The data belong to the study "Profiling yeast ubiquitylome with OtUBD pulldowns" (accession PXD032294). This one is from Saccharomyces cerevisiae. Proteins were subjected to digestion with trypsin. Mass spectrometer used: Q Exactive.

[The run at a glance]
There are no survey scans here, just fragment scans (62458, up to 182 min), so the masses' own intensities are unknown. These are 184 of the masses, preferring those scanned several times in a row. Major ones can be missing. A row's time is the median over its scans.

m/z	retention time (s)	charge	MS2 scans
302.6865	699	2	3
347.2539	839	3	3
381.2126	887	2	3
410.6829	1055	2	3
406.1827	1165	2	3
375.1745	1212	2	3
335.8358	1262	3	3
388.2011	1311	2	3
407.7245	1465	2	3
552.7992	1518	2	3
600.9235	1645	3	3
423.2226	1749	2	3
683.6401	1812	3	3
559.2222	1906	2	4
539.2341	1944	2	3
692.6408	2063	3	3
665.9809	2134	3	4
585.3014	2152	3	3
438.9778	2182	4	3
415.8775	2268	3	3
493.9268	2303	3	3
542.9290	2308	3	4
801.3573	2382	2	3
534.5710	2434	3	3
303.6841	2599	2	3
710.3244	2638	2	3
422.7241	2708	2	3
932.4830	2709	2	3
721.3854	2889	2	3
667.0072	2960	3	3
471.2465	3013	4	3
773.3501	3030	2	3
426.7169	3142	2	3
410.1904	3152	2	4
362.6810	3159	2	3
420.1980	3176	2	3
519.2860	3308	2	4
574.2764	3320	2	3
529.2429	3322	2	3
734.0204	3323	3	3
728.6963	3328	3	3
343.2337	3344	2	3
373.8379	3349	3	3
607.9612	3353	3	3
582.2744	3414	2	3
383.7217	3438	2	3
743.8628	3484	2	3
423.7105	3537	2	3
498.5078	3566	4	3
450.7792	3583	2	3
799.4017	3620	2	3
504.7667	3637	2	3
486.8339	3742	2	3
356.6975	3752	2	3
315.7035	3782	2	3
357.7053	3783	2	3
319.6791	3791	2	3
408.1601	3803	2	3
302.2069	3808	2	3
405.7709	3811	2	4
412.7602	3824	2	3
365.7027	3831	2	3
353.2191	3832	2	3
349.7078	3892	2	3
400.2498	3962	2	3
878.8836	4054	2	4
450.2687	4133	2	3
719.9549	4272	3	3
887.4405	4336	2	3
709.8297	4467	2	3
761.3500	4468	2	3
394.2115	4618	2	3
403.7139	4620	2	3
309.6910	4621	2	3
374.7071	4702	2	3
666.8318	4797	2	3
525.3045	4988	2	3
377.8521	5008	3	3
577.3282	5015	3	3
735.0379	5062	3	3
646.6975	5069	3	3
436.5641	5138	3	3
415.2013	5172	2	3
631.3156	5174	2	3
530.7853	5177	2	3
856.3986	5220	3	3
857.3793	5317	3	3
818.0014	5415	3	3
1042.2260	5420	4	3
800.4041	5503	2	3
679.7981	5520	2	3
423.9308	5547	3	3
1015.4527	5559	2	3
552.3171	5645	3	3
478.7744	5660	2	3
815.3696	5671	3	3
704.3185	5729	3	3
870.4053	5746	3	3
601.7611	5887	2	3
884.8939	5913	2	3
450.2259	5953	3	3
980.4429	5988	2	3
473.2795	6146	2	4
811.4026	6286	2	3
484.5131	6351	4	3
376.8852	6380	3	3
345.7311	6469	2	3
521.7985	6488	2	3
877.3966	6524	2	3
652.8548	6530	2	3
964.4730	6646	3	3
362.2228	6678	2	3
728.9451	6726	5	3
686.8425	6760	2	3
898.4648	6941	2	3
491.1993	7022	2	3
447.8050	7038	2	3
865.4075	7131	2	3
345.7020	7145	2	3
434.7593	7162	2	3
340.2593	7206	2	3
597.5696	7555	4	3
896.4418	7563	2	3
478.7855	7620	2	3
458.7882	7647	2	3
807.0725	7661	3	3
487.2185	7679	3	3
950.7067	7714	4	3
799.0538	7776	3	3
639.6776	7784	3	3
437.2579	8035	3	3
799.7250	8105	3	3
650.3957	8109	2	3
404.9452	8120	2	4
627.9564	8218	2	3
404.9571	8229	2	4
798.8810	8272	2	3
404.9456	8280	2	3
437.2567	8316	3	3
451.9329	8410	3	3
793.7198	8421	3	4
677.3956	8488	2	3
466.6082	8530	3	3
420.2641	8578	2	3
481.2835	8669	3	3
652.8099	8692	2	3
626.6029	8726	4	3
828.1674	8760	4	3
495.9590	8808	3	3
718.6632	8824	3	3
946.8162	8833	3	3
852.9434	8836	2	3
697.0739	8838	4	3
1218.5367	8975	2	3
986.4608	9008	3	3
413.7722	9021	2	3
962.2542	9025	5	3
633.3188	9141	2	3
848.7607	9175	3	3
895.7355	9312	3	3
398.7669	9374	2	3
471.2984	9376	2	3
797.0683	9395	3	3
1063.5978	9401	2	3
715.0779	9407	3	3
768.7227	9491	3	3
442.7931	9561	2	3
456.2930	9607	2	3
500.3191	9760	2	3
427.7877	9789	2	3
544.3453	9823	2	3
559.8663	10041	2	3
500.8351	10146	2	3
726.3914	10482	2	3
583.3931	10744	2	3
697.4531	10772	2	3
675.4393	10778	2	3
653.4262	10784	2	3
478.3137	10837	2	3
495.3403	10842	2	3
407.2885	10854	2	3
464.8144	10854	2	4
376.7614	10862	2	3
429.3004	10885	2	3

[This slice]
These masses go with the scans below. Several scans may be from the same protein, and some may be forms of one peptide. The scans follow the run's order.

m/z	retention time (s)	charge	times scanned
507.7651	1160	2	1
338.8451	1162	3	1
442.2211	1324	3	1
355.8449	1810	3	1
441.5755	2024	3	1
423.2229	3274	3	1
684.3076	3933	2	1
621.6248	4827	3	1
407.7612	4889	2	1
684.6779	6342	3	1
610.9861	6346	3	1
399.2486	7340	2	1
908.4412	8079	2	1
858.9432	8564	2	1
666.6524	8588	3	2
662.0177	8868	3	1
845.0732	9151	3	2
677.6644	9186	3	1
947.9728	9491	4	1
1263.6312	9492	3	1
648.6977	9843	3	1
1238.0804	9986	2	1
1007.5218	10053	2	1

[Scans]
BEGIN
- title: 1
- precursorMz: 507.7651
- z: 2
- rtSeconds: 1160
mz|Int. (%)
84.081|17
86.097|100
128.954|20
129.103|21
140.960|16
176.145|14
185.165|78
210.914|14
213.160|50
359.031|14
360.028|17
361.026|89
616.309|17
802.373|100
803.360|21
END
Fragment assignments: 616.309 [y6], 802.373 [y8], 213.160 [b2], 129.103 [y1-H2O], 185.165 [a2], 84.081 [immonium K-NH3], 86.097 [immonium L/I]
Leading candidate: IVADGHTSSK (prob. 60%)
From: Oligomycin resistance ATP-dependent permease YOR1 (YOR1, P53049), if the peptide is right

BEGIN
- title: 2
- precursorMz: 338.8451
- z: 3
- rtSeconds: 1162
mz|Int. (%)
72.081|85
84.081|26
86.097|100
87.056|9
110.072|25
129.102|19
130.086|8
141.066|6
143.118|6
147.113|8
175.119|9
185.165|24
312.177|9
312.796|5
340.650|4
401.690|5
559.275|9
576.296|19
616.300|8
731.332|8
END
Fragment assignments: 147.113 [y1], 559.275 [y5], 616.300 [y6], 731.332 [y7], 401.690 [y8++], 129.102 [y1-H2O], 130.086 [y1-NH3], 185.165 [a2], 72.081 [immonium V], 84.081 [immonium K-NH3], 86.097 [immonium L/I], 110.072 [immonium H]
Leading candidate: IVADGHTSSK (prob. 99%)
From: Oligomycin resistance ATP-dependent permease YOR1 (YOR1, P53049)

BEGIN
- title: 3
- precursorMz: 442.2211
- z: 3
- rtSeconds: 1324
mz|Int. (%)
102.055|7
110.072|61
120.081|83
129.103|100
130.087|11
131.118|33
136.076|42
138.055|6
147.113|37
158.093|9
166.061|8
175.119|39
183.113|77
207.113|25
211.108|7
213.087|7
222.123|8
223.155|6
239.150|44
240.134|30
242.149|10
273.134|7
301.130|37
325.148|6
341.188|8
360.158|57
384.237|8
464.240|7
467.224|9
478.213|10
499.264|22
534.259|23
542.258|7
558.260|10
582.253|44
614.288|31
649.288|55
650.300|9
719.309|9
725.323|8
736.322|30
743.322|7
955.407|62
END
Fragment assignments: 147.113 [y1], 341.188 [y3], 499.264 [y5], 614.288 [y6], 743.322 [y7], 955.407 [y9], 478.213 [y9++], 542.258 [y10++], 242.149 [b2], 129.103 [y1-H2O], 130.087 [y1-NH3], 725.323 [y7-H2O], 102.055 [immonium E], 110.072 [immonium H]
Leading candidate: LQKPDEN[+0.9840]GTHGK (prob. 99%)
From: Oligomycin resistance ATP-dependent permease YOR1 (YOR1, P53049)

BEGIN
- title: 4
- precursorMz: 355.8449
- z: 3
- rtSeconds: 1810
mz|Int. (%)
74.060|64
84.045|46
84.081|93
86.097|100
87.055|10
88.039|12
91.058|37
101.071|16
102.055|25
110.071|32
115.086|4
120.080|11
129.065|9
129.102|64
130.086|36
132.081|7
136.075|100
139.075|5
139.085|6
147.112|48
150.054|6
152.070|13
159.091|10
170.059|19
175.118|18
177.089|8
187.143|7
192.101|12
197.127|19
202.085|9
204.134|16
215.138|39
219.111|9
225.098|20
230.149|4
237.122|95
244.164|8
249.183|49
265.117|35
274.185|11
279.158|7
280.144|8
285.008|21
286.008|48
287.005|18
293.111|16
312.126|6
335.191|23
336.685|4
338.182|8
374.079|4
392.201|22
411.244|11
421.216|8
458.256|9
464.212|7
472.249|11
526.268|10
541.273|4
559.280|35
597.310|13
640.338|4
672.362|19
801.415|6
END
Fragment assignments: 147.112 [y1], 74.060 [y1++], 335.191 [y3], 472.249 [y4], 559.280 [y5], 280.144 [y5++], 672.362 [y6], 336.685 [y6++], 265.117 [b2], 129.102 [y1-H2O], 130.086 [y1-NH3], 230.149 [y2-H2O], 541.273 [y5-H2O], 392.201 [y7-H2O++], 237.122 [a2], 225.098 [SH internal], 293.111 [YE internal], 338.182 [ISH internal], 84.045 [immonium E-H2O], 84.081 [immonium K-NH3], 86.097 [immonium L/I], 102.055 [immonium E], 110.071 [immonium H], 136.075 [immonium Y]
Leading candidate: TYEISHSTK (prob. 99%)
From: Ribosome biogenesis protein BRX1 (BRX1, Q08235)

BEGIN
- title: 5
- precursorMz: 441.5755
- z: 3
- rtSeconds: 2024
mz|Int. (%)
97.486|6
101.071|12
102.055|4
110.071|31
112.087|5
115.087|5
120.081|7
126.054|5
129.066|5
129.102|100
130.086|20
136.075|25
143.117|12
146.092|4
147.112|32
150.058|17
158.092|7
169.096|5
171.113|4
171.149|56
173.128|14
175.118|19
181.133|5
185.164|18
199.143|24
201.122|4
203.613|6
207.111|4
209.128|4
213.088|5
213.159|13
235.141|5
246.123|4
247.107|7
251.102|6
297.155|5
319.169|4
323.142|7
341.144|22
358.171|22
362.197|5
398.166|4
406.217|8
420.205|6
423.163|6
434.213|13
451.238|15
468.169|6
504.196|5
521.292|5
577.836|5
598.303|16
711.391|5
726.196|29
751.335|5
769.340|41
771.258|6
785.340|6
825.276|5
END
Fragment assignments: no ion series assigned
Leading candidate: no reliable match

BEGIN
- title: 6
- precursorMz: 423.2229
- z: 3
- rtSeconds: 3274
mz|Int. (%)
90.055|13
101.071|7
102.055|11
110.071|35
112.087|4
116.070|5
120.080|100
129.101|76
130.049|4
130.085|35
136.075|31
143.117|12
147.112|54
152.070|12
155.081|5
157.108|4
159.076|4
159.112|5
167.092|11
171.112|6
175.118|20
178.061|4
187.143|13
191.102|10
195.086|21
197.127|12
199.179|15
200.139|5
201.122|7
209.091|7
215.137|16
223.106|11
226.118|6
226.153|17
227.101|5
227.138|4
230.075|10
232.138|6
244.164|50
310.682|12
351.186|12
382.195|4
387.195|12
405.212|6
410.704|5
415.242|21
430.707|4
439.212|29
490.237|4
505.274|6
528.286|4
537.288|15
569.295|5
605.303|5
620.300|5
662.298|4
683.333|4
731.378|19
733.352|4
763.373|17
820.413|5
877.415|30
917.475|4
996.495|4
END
Fragment assignments: 147.112 [y1], 244.164 [y2], 505.274 [y4], 620.300 [y5], 820.413 [y7], 917.475 [y8], 537.288 [y9++], 195.086 [b2], 351.186 [b3], 763.373 [b7], 382.195 [b7++], 877.415 [b8], 439.212 [b8++], 129.101 [y1-H2O], 130.085 [y1-NH3], 226.153 [y2-H2O], 227.138 [y2-NH3], 528.286 [y9-H2O++], 430.707 [b8-NH3++], 167.092 [a2], 201.122 [SL internal], 230.075 [DN internal], 110.071 [immonium H], 112.087 [immonium R-NH3], 120.080 [immonium F]
Leading candidate: GHRPSLDNFPK (prob. 99%)
From: Probable phospholipid-transporting ATPase DNF3 (DNF3, Q12674)

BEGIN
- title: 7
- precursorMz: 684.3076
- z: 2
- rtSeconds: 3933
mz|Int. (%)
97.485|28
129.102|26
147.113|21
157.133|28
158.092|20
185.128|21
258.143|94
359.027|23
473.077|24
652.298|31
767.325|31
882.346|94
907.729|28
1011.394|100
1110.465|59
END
Fragment assignments: 652.298 [y5], 767.325 [y6], 882.346 [y7], 1011.394 [y8], 1110.465 [y9], 258.143 [b3]
Leading candidate: SGIVEN[+0.9840]DFENRS (prob. 90%)
From: Oligomycin resistance ATP-dependent permease YOR1 (YOR1, P53049)

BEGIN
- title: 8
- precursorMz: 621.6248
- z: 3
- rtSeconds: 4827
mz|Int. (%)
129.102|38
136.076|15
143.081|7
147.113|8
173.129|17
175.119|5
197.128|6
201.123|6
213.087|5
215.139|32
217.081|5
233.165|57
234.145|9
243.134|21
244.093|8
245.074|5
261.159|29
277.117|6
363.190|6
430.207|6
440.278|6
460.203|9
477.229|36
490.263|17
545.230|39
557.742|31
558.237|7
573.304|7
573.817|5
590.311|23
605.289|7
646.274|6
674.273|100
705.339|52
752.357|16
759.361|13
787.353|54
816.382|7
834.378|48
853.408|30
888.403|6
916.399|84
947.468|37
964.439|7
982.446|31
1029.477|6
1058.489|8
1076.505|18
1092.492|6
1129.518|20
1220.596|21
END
Fragment assignments: 147.113 [y1], 234.145 [y2], 363.190 [y3], 477.229 [y4], 590.311 [y5], 705.339 [y6], 834.378 [y7], 947.468 [y8], 1076.505 [y9], 430.207 [b4], 545.230 [b5], 674.273 [b6], 787.353 [b7], 916.399 [b8], 1029.477 [b9], 129.102 [y1-H2O], 460.203 [y4-NH3], 816.382 [y7-H2O], 1058.489 [y9-H2O], 646.274 [a6], 759.361 [a7], 888.403 [a8], 215.139 [EI-CO internal], 217.081 [TD internal], 243.134 [EI internal], 244.093 [NE internal]
Leading candidate: GRTDDEIELEDINESK (prob. 99%)
From: Probable phospholipid-transporting ATPase DNF3 (DNF3, Q12674)

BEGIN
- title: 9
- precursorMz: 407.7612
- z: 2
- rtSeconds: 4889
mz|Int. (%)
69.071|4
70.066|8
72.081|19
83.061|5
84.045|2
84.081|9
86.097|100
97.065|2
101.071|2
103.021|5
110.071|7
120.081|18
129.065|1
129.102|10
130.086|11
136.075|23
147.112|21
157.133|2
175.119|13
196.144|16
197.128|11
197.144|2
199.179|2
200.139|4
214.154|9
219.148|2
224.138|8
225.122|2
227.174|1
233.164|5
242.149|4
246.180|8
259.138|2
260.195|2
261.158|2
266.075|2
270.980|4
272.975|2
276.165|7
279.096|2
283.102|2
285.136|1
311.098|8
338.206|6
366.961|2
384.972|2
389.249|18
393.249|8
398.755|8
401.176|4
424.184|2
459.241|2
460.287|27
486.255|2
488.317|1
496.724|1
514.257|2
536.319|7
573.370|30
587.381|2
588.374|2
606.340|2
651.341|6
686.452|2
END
Fragment assignments: 175.119 [y1], 276.165 [y2], 389.249 [y3], 460.287 [y4], 573.370 [y5], 686.452 [y6], 242.149 [b2], 259.138 [y2-NH3], 224.138 [b2-H2O], 225.122 [b2-NH3], 338.206 [b3-NH3], 101.071 [a1], 214.154 [a2], 398.755 [precursor-H2O++], 199.179 [LL-CO internal], 227.174 [LL internal], 84.045 [immonium Q-NH3], 86.097 [immonium L/I]
Leading candidate: QLLALTR (prob. 99%)
From: Oligomycin resistance ATP-dependent permease YOR1 (YOR1, P53049)

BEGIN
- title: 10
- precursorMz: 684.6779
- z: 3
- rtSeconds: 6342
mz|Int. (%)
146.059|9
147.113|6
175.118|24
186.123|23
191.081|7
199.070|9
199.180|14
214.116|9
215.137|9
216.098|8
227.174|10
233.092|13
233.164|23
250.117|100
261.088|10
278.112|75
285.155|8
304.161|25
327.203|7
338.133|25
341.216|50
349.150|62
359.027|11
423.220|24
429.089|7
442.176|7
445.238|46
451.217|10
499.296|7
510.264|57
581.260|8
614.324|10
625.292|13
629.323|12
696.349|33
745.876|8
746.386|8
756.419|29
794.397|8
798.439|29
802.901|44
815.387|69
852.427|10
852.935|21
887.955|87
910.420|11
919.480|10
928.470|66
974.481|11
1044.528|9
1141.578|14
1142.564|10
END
Fragment assignments: 175.118 [y1], 510.264 [y4], 625.292 [y5], 910.420 [y8], 696.349 [y12++], 745.876 [y13++], 802.901 [y14++], 852.427 [y15++], 887.955 [y16++], 278.112 [b2], 349.150 [b3], 794.397 [y14-NH3++], 261.088 [b2-NH3], 250.117 [a2], 186.123 [VN-CO internal], 214.116 [VN internal], 285.155 [AVN internal]
Leading candidate: NYAVNVPLRDGIDDATYR (prob. 99%)
From: Histone deacetylase RPD3 (RPD3, P32561)

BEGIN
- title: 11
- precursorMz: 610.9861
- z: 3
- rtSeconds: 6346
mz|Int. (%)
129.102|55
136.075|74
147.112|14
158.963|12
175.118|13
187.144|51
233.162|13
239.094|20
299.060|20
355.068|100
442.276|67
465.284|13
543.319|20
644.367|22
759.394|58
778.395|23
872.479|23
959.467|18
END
Fragment assignments: 175.118 [y1], 442.276 [y4], 543.319 [y5], 644.367 [y6], 759.394 [y7], 872.479 [y8], 465.284 [b4], 959.467 [b8], 778.395 [b7-H2O], 136.075 [immonium Y]
Leading candidate: ILHTPM[+15.9949]SYIDTTPLGR (prob. 90%)
From: Oligomycin resistance ATP-dependent permease YOR1 (YOR1, P53049)

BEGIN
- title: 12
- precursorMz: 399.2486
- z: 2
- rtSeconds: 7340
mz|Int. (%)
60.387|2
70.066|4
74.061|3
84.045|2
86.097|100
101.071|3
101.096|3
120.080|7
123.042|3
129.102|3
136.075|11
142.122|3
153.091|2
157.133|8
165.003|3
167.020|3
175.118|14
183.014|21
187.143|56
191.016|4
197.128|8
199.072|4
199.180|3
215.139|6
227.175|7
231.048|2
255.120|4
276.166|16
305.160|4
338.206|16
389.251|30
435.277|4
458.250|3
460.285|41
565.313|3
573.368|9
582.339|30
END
Compared with scan 9, this peptide measures about 17.03 Da lighter. Shared peaks include scan 9's y1, y2, y3, y4 and y5.
Fragment assignments: 175.118 [y1], 276.166 [y2], 389.251 [y3], 460.285 [y4], 573.368 [y5], 338.206 [b3], 84.045 [a1], 197.128 [a2], 187.143 [LT-CO internal], 199.180 [LL-CO internal], 215.139 [LT internal], 227.175 [LL internal], 74.061 [immonium T], 86.097 [immonium L/I], 101.071 [immonium Q]
Leading candidate: [-17.0265]-QLLALTR (prob. 98%)
From: Oligomycin resistance ATP-dependent permease YOR1 (YOR1, P53049)

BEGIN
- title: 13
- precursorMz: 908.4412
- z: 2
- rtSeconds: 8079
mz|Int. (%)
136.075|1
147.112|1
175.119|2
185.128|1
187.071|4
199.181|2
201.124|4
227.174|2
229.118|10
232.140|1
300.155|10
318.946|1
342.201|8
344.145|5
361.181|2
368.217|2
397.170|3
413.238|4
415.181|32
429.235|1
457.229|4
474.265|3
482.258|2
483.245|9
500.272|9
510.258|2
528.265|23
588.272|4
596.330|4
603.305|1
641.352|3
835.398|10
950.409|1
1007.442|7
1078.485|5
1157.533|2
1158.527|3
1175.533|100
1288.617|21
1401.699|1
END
Fragment assignments: 175.119 [y1], 361.181 [y3], 474.265 [y4], 603.305 [y5], 835.398 [y7], 1007.442 [y9], 1078.485 [y10], 1175.533 [y11], 588.272 [y11++], 1288.617 [y12], 1401.699 [y13], 187.071 [b2], 300.155 [b3], 415.181 [b4], 528.265 [b5], 641.352 [b6], 1157.533 [y11-H2O], 397.170 [b4-H2O], 510.258 [b5-H2O], 500.272 [a5], 199.181 [IL-CO internal], 201.124 [DL-CO internal], 227.174 [IL internal], 229.118 [DL internal], 342.201 [LDI internal], 344.145 [DLD internal], 457.229 [DLDI internal]
Leading candidate: ADLDILPAGDMTEIGER (prob. 99%)
From: Oligomycin resistance ATP-dependent permease YOR1 (YOR1, P53049)

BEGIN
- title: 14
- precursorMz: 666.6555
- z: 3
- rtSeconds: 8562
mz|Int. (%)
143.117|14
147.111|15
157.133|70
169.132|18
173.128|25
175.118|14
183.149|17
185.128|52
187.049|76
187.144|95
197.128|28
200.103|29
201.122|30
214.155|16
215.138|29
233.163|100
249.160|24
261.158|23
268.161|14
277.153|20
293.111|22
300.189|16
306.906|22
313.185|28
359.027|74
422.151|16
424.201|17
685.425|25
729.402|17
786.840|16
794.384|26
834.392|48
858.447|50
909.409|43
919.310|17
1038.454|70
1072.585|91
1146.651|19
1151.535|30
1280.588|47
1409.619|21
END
Fragment assignments: 147.111 [y1], 424.201 [y3], 794.384 [y6], 909.409 [y7], 1038.454 [y8], 1151.535 [y9], 1280.588 [y10], 1409.619 [y11], 786.840 [y12++], 185.128 [b2], 313.185 [b3], 157.133 [a2], 422.151 [YEE internal]
Leading candidate: LAQLYEELEDLQEC[+45.9877]KK (prob. 99%)
From: Anaphase-promoting complex subunit CDC23 (CDC23, P16522)

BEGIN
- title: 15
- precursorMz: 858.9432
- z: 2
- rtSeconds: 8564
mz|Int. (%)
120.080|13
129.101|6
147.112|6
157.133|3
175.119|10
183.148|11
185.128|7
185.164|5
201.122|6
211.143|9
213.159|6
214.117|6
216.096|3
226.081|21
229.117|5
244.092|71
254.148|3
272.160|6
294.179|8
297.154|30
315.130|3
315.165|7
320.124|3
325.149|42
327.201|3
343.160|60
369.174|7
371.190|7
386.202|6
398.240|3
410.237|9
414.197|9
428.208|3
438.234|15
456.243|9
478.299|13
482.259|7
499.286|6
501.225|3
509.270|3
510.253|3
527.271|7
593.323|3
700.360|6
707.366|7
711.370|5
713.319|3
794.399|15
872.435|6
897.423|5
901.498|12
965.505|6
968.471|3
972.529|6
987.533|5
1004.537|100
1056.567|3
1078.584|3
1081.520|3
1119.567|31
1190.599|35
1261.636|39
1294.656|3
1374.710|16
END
Fragment assignments: 147.112 [y1], 294.179 [y2], 478.299 [y4], 593.323 [y5], 707.366 [y6], 794.399 [y7], 1004.537 [y9], 1119.567 [y10], 1190.599 [y11], 1261.636 [y12], 1374.710 [y13], 244.092 [b2], 343.160 [b3], 456.243 [b4], 129.101 [y1-H2O], 226.081 [b2-H2O], 325.149 [b3-H2O], 438.234 [b4-H2O], 509.270 [b5-H2O], 510.253 [b5-NH3], 216.096 [a2], 315.165 [a3], 157.133 [LA-CO internal], 183.148 [PL-CO internal], 185.128 [LA internal], 185.164 [VL-CO internal], 201.122 [LS internal], 211.143 [PL internal], 213.159 [VL internal], 214.117 [NV internal], 327.201 [NVL internal], 371.190 [LAAD internal], 398.240 [NVLA internal], 414.197 [NDAL internal], 120.080 [immonium F]
Leading candidate: ENVLAADPLSNDALFK (prob. 99%)
From: Ribosome biogenesis protein BRX1 (BRX1, Q08235)

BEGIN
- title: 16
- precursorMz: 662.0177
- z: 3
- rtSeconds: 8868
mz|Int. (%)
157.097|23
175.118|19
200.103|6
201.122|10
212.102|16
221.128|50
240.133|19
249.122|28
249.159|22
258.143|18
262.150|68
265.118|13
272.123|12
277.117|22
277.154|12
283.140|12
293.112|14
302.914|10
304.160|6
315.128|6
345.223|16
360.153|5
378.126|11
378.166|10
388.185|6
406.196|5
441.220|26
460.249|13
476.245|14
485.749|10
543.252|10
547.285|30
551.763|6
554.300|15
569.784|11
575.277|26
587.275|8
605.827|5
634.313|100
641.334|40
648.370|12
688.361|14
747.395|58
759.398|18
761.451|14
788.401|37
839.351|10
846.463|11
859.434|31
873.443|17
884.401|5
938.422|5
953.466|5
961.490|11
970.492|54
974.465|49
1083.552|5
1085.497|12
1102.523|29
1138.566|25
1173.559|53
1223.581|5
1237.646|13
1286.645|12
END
Fragment assignments: 175.118 [y1], 262.150 [y2], 476.245 [y4], 547.285 [y5], 634.313 [y6], 747.395 [y7], 846.463 [y8], 961.490 [y9], 1223.581 [y11], 648.370 [b5], 761.451 [b6], 1138.566 [b9], 569.784 [b9++], 1237.646 [b10], 360.153 [y3-NH3], 240.133 [SAV-H2O internal], 258.143 [SAV internal], 378.126 [FDD internal]
Leading candidate: KKDIYLFDDVLSAVDSR (prob. 99%)
From: Oligomycin resistance ATP-dependent permease YOR1 (YOR1, P53049)

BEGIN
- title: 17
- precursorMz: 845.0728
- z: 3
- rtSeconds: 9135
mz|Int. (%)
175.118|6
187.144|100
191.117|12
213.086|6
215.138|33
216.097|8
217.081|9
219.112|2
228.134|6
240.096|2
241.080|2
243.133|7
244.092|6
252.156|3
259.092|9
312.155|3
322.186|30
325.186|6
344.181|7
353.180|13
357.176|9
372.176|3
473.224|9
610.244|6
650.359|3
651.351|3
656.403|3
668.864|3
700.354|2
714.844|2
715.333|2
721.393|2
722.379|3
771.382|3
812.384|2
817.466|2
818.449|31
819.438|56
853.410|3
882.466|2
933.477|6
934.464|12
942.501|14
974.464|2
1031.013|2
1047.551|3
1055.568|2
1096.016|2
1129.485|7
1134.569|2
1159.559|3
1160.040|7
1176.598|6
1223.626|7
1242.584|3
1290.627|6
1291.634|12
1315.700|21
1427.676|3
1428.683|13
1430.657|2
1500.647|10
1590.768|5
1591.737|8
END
Fragment assignments: no ion series assigned
Leading candidate: no peptide assigned

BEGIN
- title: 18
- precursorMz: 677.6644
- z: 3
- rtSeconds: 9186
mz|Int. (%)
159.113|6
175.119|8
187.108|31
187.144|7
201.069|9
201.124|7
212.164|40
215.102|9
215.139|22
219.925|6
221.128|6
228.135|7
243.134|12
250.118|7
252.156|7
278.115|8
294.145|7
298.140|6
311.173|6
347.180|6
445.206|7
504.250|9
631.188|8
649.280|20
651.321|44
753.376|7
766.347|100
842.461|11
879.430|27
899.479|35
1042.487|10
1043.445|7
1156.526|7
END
Fragment assignments: 175.119 [y1], 504.250 [y4], 651.321 [y5], 766.347 [y6], 879.430 [y7], 1042.487 [y8], 1156.526 [y9], 243.134 [b2], 649.280 [b5], 215.139 [a2], 228.135 [LN internal], 250.118 [NY-CO internal], 278.115 [NY internal]
Leading candidate: LENYEILNYIDFNSQR (prob. 99%)
From: Probable phospholipid-transporting ATPase DNF3 (DNF3, Q12674)

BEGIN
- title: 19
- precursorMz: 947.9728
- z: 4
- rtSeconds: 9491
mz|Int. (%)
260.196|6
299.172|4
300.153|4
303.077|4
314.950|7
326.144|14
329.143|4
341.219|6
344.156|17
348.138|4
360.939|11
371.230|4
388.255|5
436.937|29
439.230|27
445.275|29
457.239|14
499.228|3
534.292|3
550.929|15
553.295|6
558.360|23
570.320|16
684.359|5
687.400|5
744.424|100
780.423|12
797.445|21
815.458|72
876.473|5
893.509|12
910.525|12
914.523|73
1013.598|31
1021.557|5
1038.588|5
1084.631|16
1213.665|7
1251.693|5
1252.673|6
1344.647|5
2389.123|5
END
Fragment assignments: 260.196 [y2], 388.255 [y3], 445.275 [y4], 558.360 [y5], 687.400 [y6], 744.424 [y7], 815.458 [y8], 914.523 [y9], 1013.598 [y10], 1084.631 [y11], 1213.665 [y12], 344.156 [b3], 457.239 [b4], 570.320 [b5], 684.359 [b6], 797.445 [b7], 910.525 [b8], 1038.588 [b9], 371.230 [y3-NH3], 326.144 [b3-H2O], 439.230 [b4-H2O], 553.295 [b5-NH3], 780.423 [b7-NH3], 893.509 [b8-NH3], 1021.557 [b9-NH3], 299.172 [LGQ internal], 300.153 [EAV internal], 329.143 [QEA internal], 341.219 [LIN internal]
Leading candidate: NQTLINLLQFSSQNSEKEDEEQEAVVAGELGQLK (prob. 99%)
From: Oligomycin resistance ATP-dependent permease YOR1 (YOR1, P53049)

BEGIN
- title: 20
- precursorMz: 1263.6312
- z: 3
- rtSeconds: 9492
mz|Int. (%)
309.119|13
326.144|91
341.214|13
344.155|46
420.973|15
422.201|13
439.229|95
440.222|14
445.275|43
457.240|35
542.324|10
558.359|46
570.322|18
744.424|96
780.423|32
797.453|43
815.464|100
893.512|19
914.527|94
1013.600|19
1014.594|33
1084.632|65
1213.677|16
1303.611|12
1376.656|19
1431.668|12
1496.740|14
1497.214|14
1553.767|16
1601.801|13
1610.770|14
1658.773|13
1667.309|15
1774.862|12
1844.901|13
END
The same neutral mass as scan 19, in a different charge state and at about the same time. Recurring here: that scan's y4, y5, y7, y8, y9, y10, y11 and y12.
Fragment assignments: 445.275 [y4], 558.359 [y5], 744.424 [y7], 815.464 [y8], 914.527 [y9], 1013.600 [y10], 1084.632 [y11], 1213.677 [y12], 344.155 [b3], 457.240 [b4], 570.322 [b5], 797.453 [b7], 1431.668 [y26-NH3++], 326.144 [b3-H2O], 439.229 [b4-H2O], 780.423 [b7-NH3], 893.512 [b8-NH3]
Leading candidate: NQTLINLLQFSSQNSEKEDEEQEAVVAGELGQLK (prob. 90%)
From: Oligomycin resistance ATP-dependent permease YOR1 (YOR1, P53049)

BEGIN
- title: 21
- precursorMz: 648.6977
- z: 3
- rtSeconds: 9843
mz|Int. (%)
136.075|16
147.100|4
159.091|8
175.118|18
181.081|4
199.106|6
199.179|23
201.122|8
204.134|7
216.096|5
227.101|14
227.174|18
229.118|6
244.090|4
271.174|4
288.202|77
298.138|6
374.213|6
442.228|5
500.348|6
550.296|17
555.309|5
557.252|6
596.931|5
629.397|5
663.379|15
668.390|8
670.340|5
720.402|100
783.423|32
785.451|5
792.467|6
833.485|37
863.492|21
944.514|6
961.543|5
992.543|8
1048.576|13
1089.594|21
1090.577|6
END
Fragment assignments: 175.118 [y1], 288.202 [y2], 550.296 [y4], 663.379 [y5], 720.402 [y6], 833.485 [y7], 961.543 [y8], 1048.576 [y9], 227.174 [b2], 668.390 [b6], 783.423 [b7], 271.174 [y2-NH3], 944.514 [y8-NH3], 199.179 [a2], 201.122 [IS internal], 216.096 [SQ internal], 229.118 [ID internal], 442.228 [IDNV internal]
Leading candidate: ILIDNVDISQLGLFDLR (prob. 99%)
From: Oligomycin resistance ATP-dependent permease YOR1 (YOR1, P53049)

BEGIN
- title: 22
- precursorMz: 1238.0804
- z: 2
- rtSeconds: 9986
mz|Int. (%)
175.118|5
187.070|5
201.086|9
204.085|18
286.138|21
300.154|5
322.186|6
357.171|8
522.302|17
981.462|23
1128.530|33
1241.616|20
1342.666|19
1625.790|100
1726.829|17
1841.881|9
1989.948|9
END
Fragment assignments: 175.118 [y1], 322.186 [y2], 522.302 [y4], 981.462 [y8], 1128.530 [y9], 1241.616 [y10], 1342.666 [y11], 1625.790 [y13], 1726.829 [y14], 1841.881 [y15], 187.070 [b2], 286.138 [b3], 357.171 [b4], 201.086 [AE internal], 300.154 [EVA internal]
Leading candidate: GEVAEFDTPWTLFSQEDSIFR selected as M+1 (prob. 99%)
From: Oligomycin resistance ATP-dependent permease YOR1 (YOR1, P53049)

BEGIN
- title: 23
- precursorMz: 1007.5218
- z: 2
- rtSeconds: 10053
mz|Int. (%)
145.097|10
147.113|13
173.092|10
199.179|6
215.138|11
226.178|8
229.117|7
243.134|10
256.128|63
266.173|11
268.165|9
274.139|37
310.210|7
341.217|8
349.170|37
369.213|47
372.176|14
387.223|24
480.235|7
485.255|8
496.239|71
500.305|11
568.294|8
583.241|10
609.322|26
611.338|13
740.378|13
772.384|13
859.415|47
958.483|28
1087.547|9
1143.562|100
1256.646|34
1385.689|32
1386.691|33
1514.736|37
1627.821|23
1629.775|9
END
Fragment assignments: 147.113 [y1], 349.170 [y3], 496.239 [y4], 609.322 [y5], 772.384 [y6], 859.415 [y7], 958.483 [y8], 1143.562 [y10], 1256.646 [y11], 1385.689 [y12], 1514.736 [y13], 1627.821 [y14], 173.092 [b2], 274.139 [b3], 387.223 [b4], 500.305 [b5], 256.128 [b3-H2O], 369.213 [b4-H2O], 611.338 [b6-H2O], 740.378 [b7-H2O], 145.097 [a2], 215.138 [TI internal], 243.134 [LE internal], 372.176 [LEE internal], 485.255 [ILEE internal], 1386.691 [y12 isotope]
Leading candidate: TATILEELGQVSYIFSDK (prob. 99%)
From: Probable phospholipid-transporting ATPase DNF3 (DNF3, Q12674)

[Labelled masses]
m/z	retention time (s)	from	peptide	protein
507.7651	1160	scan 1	IVADGHTSSK (uncertain)	YOR1, if the peptide is right
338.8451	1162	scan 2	IVADGHTSSK	YOR1
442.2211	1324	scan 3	LQKPDEN[+0.9840]GTHGK	YOR1
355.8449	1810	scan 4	TYEISHSTK	BRX1
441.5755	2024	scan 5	no label	-
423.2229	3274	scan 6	GHRPSLDNFPK	DNF3
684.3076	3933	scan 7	SGIVEN[+0.9840]DFENRS	YOR1
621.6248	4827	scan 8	GRTDDEIELEDINESK	DNF3
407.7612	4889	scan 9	QLLALTR	YOR1
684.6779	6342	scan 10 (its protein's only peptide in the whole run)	NYAVNVPLRDGIDDATYR	RPD3 (rests on one peptide)
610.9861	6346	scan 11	ILHTPM[+15.9949]SYIDTTPLGR	YOR1
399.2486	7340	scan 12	[-17.0265]-QLLALTR	YOR1
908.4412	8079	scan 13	ADLDILPAGDMTEIGER	YOR1
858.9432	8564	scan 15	ENVLAADPLSNDALFK	BRX1
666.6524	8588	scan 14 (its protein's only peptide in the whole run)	LAQLYEELEDLQEC[+45.9877]KK	CDC23 (rests on one peptide)
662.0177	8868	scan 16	KKDIYLFDDVLSAVDSR	YOR1
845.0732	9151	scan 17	no label	-
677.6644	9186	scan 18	LENYEILNYIDFNSQR	DNF3
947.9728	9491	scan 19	NQTLINLLQFSSQNSEKEDEEQEAVVAGELGQLK	YOR1
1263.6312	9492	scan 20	NQTLINLLQFSSQNSEKEDEEQEAVVAGELGQLK	YOR1
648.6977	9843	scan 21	ILIDNVDISQLGLFDLR	YOR1
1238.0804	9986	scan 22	GEVAEFDTPWTLFSQEDSIFR selected as M+1	YOR1
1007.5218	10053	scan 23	TATILEELGQVSYIFSDK	DNF3

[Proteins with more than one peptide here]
- Scans 2, 3, 7, 9, 11, 12, 13, 16, 19, 20, 21 and 22: 10 peptides of Oligomycin resistance ATP-dependent permease YOR1 (YOR1, P53049). These scans cover residues 690-706, 727-743, 799-832, 859-868, 975-990, 1271-1287, 1339-1350, 1373-1379, 1440-1460 and 1466-1477 of its 1477 residues. Scan 1 may belong here too.
- Scans 4 and 15: 2 peptides of Ribosome biogenesis protein BRX1 (BRX1, Q08235). These scans cover residues 190-198 and 276-291 of its 291 residues.
- Scans 6, 8, 18 and 23: 4 peptides of Probable phospholipid-transporting ATPase DNF3 (DNF3, Q12674). These scans cover residues 29-44, 550-567, 647-657 and 802-817 of its 1656 residues.